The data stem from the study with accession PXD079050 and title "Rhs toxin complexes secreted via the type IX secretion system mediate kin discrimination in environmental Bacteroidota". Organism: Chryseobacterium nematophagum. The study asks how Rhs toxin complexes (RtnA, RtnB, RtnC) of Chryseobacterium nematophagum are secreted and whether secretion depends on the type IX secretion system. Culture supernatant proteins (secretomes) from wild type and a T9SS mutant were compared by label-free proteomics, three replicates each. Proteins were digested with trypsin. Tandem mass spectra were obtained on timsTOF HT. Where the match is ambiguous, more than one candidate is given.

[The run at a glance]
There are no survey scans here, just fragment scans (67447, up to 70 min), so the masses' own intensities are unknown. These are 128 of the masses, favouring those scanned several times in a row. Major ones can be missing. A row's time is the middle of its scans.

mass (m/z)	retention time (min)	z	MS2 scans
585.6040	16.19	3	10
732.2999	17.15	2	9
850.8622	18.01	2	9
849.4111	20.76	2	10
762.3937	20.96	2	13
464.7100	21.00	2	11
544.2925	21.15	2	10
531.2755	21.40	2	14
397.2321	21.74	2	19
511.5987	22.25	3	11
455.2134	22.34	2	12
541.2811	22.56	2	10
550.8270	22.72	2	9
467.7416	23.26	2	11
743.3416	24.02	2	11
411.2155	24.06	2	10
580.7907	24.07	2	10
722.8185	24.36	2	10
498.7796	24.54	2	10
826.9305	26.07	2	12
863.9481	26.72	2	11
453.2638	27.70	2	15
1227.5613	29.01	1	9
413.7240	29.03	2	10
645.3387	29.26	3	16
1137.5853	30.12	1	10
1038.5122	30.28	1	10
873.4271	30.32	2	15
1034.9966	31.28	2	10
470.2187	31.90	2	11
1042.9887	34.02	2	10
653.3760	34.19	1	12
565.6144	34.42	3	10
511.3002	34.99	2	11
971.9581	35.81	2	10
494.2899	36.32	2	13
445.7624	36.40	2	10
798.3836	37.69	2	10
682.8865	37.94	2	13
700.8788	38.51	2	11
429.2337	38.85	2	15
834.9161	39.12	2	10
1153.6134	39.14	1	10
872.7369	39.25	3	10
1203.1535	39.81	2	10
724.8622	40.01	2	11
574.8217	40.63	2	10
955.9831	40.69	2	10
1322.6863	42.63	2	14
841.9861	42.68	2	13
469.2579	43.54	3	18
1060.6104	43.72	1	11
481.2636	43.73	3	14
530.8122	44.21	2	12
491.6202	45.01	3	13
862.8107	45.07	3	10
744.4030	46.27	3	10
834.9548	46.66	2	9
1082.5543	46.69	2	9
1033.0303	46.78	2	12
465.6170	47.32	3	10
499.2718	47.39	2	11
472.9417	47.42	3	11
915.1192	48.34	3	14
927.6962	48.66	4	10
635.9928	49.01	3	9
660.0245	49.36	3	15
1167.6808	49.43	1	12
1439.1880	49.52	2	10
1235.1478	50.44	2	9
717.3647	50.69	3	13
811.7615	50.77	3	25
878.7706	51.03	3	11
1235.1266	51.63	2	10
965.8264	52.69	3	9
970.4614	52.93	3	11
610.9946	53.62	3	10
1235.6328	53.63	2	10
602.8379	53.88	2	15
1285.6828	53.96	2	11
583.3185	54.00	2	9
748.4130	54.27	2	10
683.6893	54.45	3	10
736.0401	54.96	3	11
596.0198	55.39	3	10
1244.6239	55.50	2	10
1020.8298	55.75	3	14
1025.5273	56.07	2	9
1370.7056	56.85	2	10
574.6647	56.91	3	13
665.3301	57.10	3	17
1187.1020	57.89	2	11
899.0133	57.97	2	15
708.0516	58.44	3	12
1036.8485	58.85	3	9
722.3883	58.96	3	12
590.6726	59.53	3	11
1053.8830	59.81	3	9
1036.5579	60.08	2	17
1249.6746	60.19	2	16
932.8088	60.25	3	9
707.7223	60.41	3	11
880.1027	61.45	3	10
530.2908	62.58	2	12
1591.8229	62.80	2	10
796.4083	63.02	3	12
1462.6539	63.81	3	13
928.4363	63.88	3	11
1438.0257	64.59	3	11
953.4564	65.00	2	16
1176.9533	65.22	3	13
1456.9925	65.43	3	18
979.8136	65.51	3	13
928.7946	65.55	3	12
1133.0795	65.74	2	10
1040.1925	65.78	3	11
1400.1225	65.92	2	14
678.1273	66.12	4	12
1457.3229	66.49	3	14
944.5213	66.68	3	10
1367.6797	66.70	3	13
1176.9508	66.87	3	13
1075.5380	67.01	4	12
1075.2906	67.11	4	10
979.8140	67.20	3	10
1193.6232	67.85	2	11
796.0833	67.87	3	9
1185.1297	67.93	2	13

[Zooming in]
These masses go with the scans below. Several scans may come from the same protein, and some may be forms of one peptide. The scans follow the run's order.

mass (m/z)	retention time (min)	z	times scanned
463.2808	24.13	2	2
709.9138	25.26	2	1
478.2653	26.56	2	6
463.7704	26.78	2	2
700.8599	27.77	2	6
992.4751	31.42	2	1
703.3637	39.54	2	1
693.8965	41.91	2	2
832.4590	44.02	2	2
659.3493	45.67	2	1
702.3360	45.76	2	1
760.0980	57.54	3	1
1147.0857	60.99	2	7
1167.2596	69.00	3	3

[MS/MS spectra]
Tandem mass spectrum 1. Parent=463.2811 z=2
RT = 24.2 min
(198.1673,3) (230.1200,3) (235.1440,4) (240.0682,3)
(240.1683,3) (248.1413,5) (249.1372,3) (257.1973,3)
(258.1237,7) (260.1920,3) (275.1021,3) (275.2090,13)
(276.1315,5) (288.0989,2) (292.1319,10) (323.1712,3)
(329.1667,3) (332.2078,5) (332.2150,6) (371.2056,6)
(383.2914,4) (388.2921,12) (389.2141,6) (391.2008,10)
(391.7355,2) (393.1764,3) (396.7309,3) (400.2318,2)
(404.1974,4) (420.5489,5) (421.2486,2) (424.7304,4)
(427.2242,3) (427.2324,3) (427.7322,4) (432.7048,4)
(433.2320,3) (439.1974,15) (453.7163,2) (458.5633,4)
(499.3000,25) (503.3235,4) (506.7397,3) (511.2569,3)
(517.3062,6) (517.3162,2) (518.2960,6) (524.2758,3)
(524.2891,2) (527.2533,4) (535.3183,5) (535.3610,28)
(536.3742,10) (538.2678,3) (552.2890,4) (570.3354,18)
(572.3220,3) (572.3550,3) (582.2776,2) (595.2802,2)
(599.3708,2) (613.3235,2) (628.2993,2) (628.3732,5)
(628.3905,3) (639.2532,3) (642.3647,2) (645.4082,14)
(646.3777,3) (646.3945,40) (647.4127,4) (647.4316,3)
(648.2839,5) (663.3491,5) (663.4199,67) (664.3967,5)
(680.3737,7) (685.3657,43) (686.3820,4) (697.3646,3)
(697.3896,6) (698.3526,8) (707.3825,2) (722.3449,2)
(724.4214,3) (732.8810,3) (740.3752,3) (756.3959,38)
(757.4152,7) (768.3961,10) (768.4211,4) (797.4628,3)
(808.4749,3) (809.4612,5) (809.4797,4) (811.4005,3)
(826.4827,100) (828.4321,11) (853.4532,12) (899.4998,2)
Interpreted peaks: y2 275.2090, y3 388.2921, y4 535.3610, y5 663.4199, y5^2 332.2150, y6 826.4827, b3 391.2008, b4 538.2678, y2-H2O 257.1973, y5-NH3 646.3945, y6-NH3 809.4612, a2 235.1440, int(YQF) 439.1974, int(QFIK) 517.3162
Putative peptide: VYQFIKK 0.99
Protein: T9SS C-terminal target domain-containing protein (D1632_14110, A0A3M7L9R1)

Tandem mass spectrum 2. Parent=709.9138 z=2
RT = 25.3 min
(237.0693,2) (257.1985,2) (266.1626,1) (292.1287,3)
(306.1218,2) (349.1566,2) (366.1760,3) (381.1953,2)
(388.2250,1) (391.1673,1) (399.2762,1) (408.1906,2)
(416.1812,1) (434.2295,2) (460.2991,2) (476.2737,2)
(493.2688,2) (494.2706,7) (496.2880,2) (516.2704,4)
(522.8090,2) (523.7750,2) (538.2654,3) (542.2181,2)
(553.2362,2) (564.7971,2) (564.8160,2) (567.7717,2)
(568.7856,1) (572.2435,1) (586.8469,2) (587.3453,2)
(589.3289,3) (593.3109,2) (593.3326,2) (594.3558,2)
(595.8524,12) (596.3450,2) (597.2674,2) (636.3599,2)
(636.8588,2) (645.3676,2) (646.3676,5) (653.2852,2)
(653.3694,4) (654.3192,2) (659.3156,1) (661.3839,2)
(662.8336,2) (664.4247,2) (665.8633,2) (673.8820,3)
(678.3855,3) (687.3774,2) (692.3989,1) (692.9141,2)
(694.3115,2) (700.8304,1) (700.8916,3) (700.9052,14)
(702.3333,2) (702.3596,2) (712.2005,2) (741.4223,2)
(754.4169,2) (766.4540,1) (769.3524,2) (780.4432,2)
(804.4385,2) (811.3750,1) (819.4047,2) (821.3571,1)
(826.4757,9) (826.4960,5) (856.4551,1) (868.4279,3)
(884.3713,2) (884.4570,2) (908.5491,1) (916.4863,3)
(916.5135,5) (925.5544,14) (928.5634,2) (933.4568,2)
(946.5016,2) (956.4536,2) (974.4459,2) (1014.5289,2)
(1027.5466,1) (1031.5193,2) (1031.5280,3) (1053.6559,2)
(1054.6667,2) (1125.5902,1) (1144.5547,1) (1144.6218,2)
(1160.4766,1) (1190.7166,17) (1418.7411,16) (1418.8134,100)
Compared with scan 1, the neutral mass is about 493.27 Da heavier. Recurring here: that scan's y6. Moved by the same mass: that scan's b3 to 884.4570 (b7 here), b4 to 1031.5280 (b8 here).
Interpreted peaks: y6 826.4757, y7 925.5544, y8 1053.6559, y9 1190.7166, y9^2 595.8524, y10^2 653.3694, b3 366.1760, b4 494.2706, b5 593.3326, b7 884.4570, b8 1031.5280, b8^2 516.2704, b9 1144.6218, b10^2 636.8588, y2-H2O 257.1985, y9-NH3^2 587.3453, b7-NH3^2 434.2295, precursor-H2O^2 700.9052, precursor 1418.8134, int(VYQF) 538.2654, y8 iso1 1054.6667
Putative peptide: IDHKVYQFIKK 0.99
Protein: T9SS C-terminal target domain-containing protein (D1632_14110, A0A3M7L9R1)

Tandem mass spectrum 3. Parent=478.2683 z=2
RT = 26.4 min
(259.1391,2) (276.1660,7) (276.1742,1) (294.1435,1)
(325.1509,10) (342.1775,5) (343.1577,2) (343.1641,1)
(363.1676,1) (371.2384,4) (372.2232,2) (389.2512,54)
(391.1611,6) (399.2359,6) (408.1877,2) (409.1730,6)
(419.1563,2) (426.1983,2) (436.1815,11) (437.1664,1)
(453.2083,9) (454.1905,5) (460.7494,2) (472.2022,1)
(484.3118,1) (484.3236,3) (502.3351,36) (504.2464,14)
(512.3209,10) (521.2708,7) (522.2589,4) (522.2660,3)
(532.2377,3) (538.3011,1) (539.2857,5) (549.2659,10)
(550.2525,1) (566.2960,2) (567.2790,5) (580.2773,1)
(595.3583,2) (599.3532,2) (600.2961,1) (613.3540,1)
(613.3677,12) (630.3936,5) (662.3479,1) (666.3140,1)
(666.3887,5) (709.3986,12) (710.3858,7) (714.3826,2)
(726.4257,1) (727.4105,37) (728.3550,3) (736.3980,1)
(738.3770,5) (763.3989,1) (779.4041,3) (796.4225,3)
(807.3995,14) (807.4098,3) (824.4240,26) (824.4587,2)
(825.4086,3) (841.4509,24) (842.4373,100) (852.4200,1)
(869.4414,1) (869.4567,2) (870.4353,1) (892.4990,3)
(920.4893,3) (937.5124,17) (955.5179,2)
Interpreted peaks: no assignments
Putative peptide: no peptide assigned

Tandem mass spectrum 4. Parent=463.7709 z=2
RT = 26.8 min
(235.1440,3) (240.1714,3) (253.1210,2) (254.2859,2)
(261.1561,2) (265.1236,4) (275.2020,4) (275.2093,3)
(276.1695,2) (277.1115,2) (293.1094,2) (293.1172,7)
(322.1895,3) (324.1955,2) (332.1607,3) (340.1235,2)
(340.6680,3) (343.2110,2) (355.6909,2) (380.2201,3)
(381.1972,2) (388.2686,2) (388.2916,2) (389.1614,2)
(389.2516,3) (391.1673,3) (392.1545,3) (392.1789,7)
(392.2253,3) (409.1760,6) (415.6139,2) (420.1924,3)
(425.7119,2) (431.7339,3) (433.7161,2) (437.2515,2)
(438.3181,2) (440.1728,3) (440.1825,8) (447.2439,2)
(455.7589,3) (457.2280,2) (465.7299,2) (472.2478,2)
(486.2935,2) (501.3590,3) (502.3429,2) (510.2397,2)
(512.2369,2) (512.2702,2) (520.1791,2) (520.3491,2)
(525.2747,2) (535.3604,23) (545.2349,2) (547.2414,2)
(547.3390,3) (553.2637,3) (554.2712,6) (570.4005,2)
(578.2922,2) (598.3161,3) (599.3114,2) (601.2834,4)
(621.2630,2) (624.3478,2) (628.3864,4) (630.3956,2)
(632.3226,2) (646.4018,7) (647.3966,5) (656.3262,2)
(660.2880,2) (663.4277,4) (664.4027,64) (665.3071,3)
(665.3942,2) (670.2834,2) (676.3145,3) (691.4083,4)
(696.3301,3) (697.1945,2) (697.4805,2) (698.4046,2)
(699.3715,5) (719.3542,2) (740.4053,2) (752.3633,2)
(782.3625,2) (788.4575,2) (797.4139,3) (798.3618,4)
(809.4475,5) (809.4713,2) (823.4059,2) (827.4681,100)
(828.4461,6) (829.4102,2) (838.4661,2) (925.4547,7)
Against scan 1, the neutral mass is about 0.98 Da heavier. The peaks in common include that scan's y2, y3 and y4. Moved by the same mass: scan 1's b3 to 392.1789, y5 to 664.4027, y6 to 827.4681.
Interpreted peaks: y2 275.2093, y3 388.2916, y4 535.3604, y5 664.4027, y6 827.4681, b3 392.1789, y5-NH3^2 324.1955, a2 235.1440, int(FIK) 389.2516, int(YQ(deam)F) 440.1825, int(YQ(deam)FI) 553.2637
Putative peptide: VYQ(deam)FIKK 0.98
Protein: T9SS C-terminal target domain-containing protein (D1632_14110, A0A3M7L9R1)

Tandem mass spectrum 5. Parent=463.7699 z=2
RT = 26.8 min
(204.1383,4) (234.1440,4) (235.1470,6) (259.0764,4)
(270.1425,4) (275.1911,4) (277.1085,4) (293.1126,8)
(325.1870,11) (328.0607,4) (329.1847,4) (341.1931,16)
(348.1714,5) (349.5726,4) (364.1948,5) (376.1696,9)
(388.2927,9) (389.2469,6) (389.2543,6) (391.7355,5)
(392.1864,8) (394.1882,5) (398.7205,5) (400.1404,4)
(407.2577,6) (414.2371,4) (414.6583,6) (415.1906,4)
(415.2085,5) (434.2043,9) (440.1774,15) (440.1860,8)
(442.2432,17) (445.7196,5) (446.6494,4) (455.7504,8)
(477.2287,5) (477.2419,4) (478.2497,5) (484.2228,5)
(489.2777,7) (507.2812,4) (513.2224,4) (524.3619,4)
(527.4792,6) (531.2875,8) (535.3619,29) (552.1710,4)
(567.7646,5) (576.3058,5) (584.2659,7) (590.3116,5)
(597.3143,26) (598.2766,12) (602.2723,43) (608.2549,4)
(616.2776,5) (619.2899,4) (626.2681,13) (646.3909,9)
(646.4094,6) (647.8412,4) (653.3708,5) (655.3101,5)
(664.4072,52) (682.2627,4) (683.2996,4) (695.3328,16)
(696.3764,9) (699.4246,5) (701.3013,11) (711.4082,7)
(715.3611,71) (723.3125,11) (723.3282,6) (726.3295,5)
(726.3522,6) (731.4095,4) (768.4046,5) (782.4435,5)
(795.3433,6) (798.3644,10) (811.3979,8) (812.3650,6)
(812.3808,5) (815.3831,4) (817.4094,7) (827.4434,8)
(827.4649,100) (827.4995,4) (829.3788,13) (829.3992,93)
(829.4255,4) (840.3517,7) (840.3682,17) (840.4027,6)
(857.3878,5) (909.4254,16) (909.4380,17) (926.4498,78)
The same precursor as scan 4 and at about the same time. The peaks in common include scan 4's b3, y3, y4, y5 and y6.
Interpreted peaks: y3 388.2927, y4 535.3619, y5 664.4072, y6 827.4649, y6^2 414.2371, b3 392.1864, a2 235.1470
Putative peptide: VYQ(deam)FIKK 0.95
Protein: T9SS C-terminal target domain-containing protein (D1632_14110, A0A3M7L9R1)

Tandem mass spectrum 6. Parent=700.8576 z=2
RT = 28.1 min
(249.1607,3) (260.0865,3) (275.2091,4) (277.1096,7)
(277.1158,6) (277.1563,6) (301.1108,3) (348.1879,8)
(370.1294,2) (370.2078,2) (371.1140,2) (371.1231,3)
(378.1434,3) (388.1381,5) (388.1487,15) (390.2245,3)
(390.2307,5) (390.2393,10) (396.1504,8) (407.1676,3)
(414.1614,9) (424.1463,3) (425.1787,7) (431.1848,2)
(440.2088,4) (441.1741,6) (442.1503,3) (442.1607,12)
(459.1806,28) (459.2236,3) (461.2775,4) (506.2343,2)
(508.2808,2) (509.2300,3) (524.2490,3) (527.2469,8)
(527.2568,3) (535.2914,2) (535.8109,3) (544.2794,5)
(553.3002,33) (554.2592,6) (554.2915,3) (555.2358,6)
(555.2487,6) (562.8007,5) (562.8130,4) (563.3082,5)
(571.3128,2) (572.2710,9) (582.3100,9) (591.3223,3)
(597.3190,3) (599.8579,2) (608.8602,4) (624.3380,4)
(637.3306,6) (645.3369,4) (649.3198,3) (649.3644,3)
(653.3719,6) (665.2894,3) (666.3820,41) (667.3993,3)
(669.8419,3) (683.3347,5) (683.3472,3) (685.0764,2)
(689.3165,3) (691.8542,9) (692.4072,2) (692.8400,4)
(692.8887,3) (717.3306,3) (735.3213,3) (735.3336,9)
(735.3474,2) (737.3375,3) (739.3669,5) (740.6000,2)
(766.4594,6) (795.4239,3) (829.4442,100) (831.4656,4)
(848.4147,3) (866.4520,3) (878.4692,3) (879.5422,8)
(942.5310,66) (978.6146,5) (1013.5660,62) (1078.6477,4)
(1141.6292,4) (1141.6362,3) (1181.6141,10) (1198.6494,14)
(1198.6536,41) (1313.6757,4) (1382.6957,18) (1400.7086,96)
Interpreted peaks: no assignments
Putative peptide: none found

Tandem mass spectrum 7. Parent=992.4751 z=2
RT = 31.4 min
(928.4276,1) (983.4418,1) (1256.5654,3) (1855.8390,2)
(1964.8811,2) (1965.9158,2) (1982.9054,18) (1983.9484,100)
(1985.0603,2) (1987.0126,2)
Interpreted peaks: precursor 1983.9484
Putative peptide: GVDRDKESGVFYYTYGK 0.60 or anything else 0.40
Protein: N-acetylmuramoyl-L-alanine amidase (D1631_01595, A0A3M7TBX5), if the peptide is right

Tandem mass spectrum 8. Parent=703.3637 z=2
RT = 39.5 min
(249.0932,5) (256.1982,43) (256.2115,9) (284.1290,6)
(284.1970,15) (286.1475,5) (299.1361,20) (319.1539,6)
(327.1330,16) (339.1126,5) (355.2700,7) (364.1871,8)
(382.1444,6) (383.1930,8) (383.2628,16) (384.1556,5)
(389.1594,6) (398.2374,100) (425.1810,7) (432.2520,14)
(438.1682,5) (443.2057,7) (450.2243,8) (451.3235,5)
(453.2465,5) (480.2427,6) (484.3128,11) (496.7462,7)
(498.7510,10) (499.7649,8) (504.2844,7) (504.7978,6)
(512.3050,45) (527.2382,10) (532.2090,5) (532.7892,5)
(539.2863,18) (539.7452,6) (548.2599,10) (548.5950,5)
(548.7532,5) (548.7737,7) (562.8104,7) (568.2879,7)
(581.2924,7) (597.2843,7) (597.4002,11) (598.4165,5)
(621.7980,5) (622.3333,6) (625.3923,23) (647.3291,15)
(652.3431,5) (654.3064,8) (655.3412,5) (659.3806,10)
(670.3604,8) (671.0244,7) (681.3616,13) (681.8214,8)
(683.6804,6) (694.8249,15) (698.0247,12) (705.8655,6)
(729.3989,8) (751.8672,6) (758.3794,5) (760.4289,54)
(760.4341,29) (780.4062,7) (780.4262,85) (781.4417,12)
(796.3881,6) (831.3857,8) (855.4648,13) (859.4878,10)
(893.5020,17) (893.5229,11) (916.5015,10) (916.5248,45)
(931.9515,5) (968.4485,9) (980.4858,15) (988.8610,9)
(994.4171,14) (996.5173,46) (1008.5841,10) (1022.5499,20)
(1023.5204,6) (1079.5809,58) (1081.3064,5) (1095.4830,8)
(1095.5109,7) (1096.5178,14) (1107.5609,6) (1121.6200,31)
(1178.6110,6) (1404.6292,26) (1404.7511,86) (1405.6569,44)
Interpreted peaks: y4 432.2520, y6 659.3806, y7 760.4289, y9 916.5248, y10 1079.5809, b2 327.1330, a2 299.1361
Putative peptide: YYYGVTNLASVR 0.99
Protein: N-acetylmuramoyl-L-alanine amidase (D1631_01595, A0A3M7TBX5)

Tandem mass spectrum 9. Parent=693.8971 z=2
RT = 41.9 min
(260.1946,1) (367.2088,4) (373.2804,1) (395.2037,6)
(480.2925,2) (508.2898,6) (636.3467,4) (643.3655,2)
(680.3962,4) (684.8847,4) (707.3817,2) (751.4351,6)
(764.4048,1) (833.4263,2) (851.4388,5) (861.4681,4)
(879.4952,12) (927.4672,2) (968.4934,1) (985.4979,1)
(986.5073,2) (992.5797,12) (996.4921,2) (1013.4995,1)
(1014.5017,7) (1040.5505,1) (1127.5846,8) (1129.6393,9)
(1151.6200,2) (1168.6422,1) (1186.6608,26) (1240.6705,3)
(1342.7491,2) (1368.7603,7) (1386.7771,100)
Interpreted peaks: y2 260.1946, y3 373.2804, y6 680.3962, y7 751.4351, y8 879.4952, y9 992.5797, y10 1129.6393, y11 1186.6608, y12^2 643.3655, b4 395.2037, b5 508.2898, b6 636.3467, b7 707.3817, b8 764.4048, b9 851.4388, b10 1014.5017, b11 1127.5846, b12 1240.6705, y11-H2O 1168.6422, b9-H2O 833.4263, b10-H2O 996.4921, a4 367.2088, a5 480.2925, a10 986.5073, precursor-H2O^2 684.8847, precursor 1386.7771
Putative peptide: TVGHLQAGSYLLK 0.99
Protein: T9SS C-terminal target domain-containing protein (D1632_14110, A0A3M7L9R1)

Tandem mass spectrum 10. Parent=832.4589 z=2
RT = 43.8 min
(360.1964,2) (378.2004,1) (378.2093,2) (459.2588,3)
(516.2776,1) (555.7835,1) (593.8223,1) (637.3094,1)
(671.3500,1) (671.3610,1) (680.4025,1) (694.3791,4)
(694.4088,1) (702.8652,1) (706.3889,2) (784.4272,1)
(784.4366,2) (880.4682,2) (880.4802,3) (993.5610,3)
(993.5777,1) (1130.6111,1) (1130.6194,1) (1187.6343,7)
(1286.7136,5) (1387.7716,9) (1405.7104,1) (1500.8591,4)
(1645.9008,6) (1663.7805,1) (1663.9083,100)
Interpreted peaks: y6 680.4025, y8 880.4802, y9 993.5610, y10 1130.6194, y11 1187.6343, y12 1286.7136, y13 1387.7716, y13^2 694.3791, y14 1500.8591, b3 378.2004, b6 671.3500, b7 784.4366, b13^2 702.8652, b3-H2O 360.1964, b4-H2O 459.2588, b5-H2O 516.2776, b11-H2O^2 555.7835, b12-H2O^2 637.3094, precursor 1663.9083
Putative peptide: YITVGHLQ(deam)AGSYLLK 0.95
Protein: T9SS C-terminal target domain-containing protein (D1632_14110, A0A3M7L9R1)

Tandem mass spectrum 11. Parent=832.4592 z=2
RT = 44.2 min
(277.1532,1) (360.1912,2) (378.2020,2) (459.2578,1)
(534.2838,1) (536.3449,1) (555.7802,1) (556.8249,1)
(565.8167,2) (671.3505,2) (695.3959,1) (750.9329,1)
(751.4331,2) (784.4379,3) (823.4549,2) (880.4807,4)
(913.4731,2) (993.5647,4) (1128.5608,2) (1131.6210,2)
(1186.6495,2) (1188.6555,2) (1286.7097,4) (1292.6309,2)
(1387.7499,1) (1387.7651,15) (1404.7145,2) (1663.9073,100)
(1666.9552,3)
Same precursor as scan 10 and at about the same time. The peaks in common include that scan's b3, b6, b7, y8, y9, y12 and y13.
Interpreted peaks: y4 536.3449, y7 751.4331, y8 880.4807, y9 993.5647, y10^2 565.8167, y12 1286.7097, y13 1387.7651, y14^2 750.9329, b2 277.1532, b3 378.2020, b5 534.2838, b6 671.3505, b7 784.4379, b8 913.4731, b11 1128.5608, b13 1404.7145, b3-H2O 360.1912, b4-H2O 459.2578, b11-H2O^2 555.7802, precursor-H2O^2 823.4549, precursor 1663.9073
Putative peptide: YITVGHLQ(deam)AGSYLLK 0.99
Protein: T9SS C-terminal target domain-containing protein (D1632_14110, A0A3M7L9R1)

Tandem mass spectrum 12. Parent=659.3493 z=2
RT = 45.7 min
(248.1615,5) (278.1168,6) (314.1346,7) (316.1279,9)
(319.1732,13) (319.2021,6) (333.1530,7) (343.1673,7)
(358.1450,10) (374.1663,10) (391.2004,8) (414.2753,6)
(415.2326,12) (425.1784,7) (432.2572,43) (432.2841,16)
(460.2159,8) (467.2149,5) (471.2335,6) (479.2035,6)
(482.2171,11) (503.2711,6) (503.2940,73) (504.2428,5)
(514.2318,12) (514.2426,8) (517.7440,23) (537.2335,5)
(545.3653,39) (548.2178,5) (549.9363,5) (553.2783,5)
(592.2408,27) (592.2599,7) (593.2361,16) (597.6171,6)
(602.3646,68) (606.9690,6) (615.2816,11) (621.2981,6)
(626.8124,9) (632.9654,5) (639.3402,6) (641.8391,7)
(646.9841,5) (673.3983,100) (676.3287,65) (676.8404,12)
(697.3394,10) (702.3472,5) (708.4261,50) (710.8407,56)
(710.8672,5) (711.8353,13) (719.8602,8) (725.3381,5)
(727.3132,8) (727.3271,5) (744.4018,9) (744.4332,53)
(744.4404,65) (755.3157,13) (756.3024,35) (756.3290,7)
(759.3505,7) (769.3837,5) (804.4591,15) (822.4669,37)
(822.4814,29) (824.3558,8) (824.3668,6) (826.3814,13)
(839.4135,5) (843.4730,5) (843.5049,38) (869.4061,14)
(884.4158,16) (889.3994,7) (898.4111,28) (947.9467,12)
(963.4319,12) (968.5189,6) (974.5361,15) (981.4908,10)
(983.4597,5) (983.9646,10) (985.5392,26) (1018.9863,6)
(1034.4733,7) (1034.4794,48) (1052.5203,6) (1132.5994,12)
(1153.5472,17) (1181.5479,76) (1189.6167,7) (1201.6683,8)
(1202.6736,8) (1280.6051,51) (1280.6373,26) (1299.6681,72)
Interpreted peaks: y2 248.1615, y3 319.2021, y4 432.2841, y5 545.3653, y6 708.4261, y7 822.4669, y8 985.5392, y9 1132.5994, y10 1189.6167, b3 333.1530, y4-H2O 414.2753, y7-H2O 804.4591, y8-NH3 968.5189, b3-NH3 316.1279, b5-H2O 592.2599, b5-NH3 593.2361, b6-H2O 755.3157, b6-NH3 756.3024, b8-H2O 981.4908, b9-H2O 1052.5203, b10-H2O 1153.5472
Putative peptide: QGFYNYILATK 0.99
Protein: DUF5103 domain-containing protein (D1631_16170, A0A3M7TIJ4)
Likely co-fragmented peptide: RADGNPNTHAFVASPEMVAAVAISGR, 4+, precursor 660.34. Ions: y3 319.1732, y4 432.2572, y5 503.2940, b5 514.2318, y6 602.3646, y7 673.3983, y8 744.4332, b8 826.3814, y9 843.5049, b9 963.4319, y10 974.5361, b10 1034.4733, b11 1181.5479, b12 1280.6051

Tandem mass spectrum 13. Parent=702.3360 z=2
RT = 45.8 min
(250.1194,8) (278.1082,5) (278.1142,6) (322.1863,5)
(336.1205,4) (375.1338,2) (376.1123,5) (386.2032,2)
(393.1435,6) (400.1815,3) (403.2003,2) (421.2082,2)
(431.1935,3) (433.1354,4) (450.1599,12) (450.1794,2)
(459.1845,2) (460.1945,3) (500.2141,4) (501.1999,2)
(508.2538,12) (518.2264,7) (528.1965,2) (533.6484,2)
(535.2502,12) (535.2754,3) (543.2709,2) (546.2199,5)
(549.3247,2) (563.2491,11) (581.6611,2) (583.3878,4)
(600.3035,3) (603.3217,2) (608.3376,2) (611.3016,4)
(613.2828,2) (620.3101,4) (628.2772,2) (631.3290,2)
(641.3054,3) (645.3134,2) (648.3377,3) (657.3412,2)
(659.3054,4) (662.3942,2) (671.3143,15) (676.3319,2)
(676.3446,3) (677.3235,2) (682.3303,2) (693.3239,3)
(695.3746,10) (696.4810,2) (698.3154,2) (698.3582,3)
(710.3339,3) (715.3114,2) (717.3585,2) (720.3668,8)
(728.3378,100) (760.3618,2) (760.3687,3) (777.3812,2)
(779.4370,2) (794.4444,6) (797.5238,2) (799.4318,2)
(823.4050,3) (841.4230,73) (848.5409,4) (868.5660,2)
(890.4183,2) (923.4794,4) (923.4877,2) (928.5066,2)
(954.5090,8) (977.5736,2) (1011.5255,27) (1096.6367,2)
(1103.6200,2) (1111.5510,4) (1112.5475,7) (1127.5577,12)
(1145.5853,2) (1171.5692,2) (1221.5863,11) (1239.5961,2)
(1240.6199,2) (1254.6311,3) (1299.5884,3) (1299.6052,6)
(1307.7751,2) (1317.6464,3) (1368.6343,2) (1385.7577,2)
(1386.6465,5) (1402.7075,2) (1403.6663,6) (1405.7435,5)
Interpreted peaks: y2 322.1863, y4 508.2538, y5 671.3143, y6 728.3378, y7 841.4230, y7^2 421.2082, y8 954.5090, y9 1011.5255, y11^2 645.3134, b2 278.1142, b3 393.1435, b4 450.1599, b5 563.2491, b6 676.3319, y6-H2O 710.3339, y7-H2O 823.4050, b3-H2O 375.1338, b3-NH3 376.1123, b4-NH3 433.1354, b5-NH3 546.2199, b6-NH3 659.3054, a2 250.1194, a5 535.2502, a6 648.3377, precursor-H2O^2 693.3239, precursor 1403.6663, int(YDG) 336.1205
Putative peptide: NYDGLLGYGEFR 0.99
Protein: DUF5103 domain-containing protein (D1631_16170, A0A3M7TIJ4)

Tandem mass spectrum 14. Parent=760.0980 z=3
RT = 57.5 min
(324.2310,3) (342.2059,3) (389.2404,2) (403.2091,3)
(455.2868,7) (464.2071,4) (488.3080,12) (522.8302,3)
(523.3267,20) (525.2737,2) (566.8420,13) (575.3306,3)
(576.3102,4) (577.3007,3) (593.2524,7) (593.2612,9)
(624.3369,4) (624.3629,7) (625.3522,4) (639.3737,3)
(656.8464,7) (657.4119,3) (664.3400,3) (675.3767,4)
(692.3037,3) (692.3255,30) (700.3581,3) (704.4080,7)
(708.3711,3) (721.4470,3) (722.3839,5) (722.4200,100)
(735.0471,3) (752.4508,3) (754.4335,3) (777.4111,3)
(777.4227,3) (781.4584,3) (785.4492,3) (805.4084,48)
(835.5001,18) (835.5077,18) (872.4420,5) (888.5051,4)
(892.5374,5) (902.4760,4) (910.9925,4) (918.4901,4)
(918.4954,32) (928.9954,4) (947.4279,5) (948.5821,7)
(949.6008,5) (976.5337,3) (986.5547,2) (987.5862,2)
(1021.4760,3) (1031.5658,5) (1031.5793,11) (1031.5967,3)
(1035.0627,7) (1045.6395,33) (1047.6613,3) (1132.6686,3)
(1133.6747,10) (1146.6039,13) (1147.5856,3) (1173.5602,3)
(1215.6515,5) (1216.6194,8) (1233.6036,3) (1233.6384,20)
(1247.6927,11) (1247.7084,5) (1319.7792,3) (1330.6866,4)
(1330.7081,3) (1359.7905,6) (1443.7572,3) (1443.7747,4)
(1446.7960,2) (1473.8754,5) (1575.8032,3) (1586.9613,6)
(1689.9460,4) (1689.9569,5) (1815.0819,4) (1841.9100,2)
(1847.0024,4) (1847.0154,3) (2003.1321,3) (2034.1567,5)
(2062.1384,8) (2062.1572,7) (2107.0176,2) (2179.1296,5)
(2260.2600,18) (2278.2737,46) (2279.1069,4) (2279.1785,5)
Interpreted peaks: y6 721.4470, y9^2 522.8302, y12 1359.7905, y18 2034.1567, b4 464.2071, b5 593.2524, b6 692.3255, b7 805.4084, b7^2 403.2091, b8 918.4954, b9 1031.5793, b10 1146.6039, b11 1233.6384, b12 1330.6866, b13 1443.7747, b13^2 722.3839, b18 2003.1321, y6-NH3 704.4080, b11-NH3 1216.6194, b12-H2O^2 656.8464, a7 777.4111, int(PII) 324.2310, int(EVLL) 455.2868, int(PHVIQ) 575.3306, int(PIIPHV) 657.4119
Putative peptide: DKGYEVLLLDSPIIPHVIQK picked at isotope +1 0.90
Protein: Chaperone protein HtpG (htpG, A0A3M7L7I2)

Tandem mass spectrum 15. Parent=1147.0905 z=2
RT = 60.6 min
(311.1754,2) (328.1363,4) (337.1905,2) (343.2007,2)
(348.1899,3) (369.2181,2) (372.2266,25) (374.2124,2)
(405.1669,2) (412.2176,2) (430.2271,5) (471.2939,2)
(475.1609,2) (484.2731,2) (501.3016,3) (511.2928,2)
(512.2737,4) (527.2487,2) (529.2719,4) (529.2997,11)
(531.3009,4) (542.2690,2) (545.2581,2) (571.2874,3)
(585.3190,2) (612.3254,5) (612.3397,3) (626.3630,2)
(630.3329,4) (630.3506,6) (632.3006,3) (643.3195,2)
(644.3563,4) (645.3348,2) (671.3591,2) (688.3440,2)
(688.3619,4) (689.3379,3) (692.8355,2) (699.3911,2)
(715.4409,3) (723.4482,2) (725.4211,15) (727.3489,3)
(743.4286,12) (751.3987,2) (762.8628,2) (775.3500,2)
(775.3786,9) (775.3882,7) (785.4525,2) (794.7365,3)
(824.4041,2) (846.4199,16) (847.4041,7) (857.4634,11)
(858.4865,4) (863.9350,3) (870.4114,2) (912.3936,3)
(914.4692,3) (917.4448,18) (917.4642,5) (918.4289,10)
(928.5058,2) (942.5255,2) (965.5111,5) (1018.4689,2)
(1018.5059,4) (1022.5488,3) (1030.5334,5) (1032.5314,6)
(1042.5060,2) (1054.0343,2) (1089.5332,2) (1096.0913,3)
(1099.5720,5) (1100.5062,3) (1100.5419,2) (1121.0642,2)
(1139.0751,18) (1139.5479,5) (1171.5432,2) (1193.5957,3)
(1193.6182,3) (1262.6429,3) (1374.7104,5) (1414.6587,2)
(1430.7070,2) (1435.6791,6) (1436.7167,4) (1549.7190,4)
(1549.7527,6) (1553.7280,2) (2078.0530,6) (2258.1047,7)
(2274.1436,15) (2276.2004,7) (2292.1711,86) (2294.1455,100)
Interpreted peaks: no assignments
Putative peptide: no peptide assigned
Part of the spectrum fits: ITSQVTLNGNAYIAASGC(cam)VPQK, 2+, precursor 1146.59. Ions: y3 372.2266, b4 430.2271, y4 471.2939, b5 529.2997, y6 688.3440, b7 743.4286, y7 775.3786, y8 846.4199, y9 917.4448, y10 1030.5334, b11 1099.5720, y11 1193.5957, b12 1262.6429, y15 1549.7527

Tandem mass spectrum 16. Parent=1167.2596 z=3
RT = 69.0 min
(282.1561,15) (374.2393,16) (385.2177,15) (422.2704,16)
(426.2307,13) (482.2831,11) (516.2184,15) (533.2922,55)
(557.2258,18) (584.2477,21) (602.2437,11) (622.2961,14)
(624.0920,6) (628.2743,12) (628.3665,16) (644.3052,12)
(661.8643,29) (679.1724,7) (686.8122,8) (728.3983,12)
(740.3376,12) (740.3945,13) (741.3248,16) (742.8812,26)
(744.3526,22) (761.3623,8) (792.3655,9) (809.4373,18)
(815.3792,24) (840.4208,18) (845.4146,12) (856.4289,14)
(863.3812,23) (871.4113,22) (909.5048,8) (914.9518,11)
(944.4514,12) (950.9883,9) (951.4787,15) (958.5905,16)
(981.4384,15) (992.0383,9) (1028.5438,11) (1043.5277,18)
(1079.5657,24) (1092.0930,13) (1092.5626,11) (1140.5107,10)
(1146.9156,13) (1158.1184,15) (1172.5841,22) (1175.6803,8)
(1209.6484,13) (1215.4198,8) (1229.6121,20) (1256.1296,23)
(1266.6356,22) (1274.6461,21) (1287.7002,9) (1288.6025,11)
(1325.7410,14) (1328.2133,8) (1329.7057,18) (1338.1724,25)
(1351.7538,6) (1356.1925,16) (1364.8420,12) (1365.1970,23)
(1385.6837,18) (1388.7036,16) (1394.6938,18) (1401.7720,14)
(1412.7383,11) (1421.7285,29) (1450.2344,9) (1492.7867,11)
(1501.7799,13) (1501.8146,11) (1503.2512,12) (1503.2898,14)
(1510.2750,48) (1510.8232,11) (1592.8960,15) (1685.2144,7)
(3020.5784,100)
Interpreted peaks: no assignments
Putative peptide: unknown

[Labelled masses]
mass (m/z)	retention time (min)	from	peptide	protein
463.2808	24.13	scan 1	VYQFIKK	T9SS C-terminal target domain-containing protein (A0A3M7L9R1)
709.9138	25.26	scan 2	IDHKVYQFIKK	T9SS C-terminal target domain-containing protein (A0A3M7L9R1)
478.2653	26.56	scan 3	unknown	-
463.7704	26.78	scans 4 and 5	VYQ(deam)FIKK	T9SS C-terminal target domain-containing protein (A0A3M7L9R1)
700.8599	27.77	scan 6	unknown	-
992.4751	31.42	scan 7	GVDRDKESGVFYYTYGK (uncertain)	N-acetylmuramoyl-L-alanine amidase (A0A3M7TBX5), if the peptide is right
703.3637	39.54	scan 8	YYYGVTNLASVR	N-acetylmuramoyl-L-alanine amidase (A0A3M7TBX5)
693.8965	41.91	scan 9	TVGHLQAGSYLLK	T9SS C-terminal target domain-containing protein (A0A3M7L9R1)
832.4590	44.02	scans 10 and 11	YITVGHLQ(deam)AGSYLLK	T9SS C-terminal target domain-containing protein (A0A3M7L9R1)
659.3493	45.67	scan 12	QGFYNYILATK	DUF5103 domain-containing protein (A0A3M7TIJ4)
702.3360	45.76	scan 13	NYDGLLGYGEFR	DUF5103 domain-containing protein (A0A3M7TIJ4)
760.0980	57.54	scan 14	DKGYEVLLLDSPIIPHVIQK picked at isotope +1	htpG
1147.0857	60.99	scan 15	unknown	-
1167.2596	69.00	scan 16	unknown	-

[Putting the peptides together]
- Scans 1, 2, 4, 5, 9, 10 and 11: 4 peptides of T9SS C-terminal target domain-containing protein (D1632_14110, A0A3M7L9R1). These scans cover residues 599-624 of its 624 residues.
- Scans 12 and 13: 2 peptides of DUF5103 domain-containing protein (D1631_16170, A0A3M7TIJ4). These scans cover residues 344-354 and 388-399 of its 403 residues.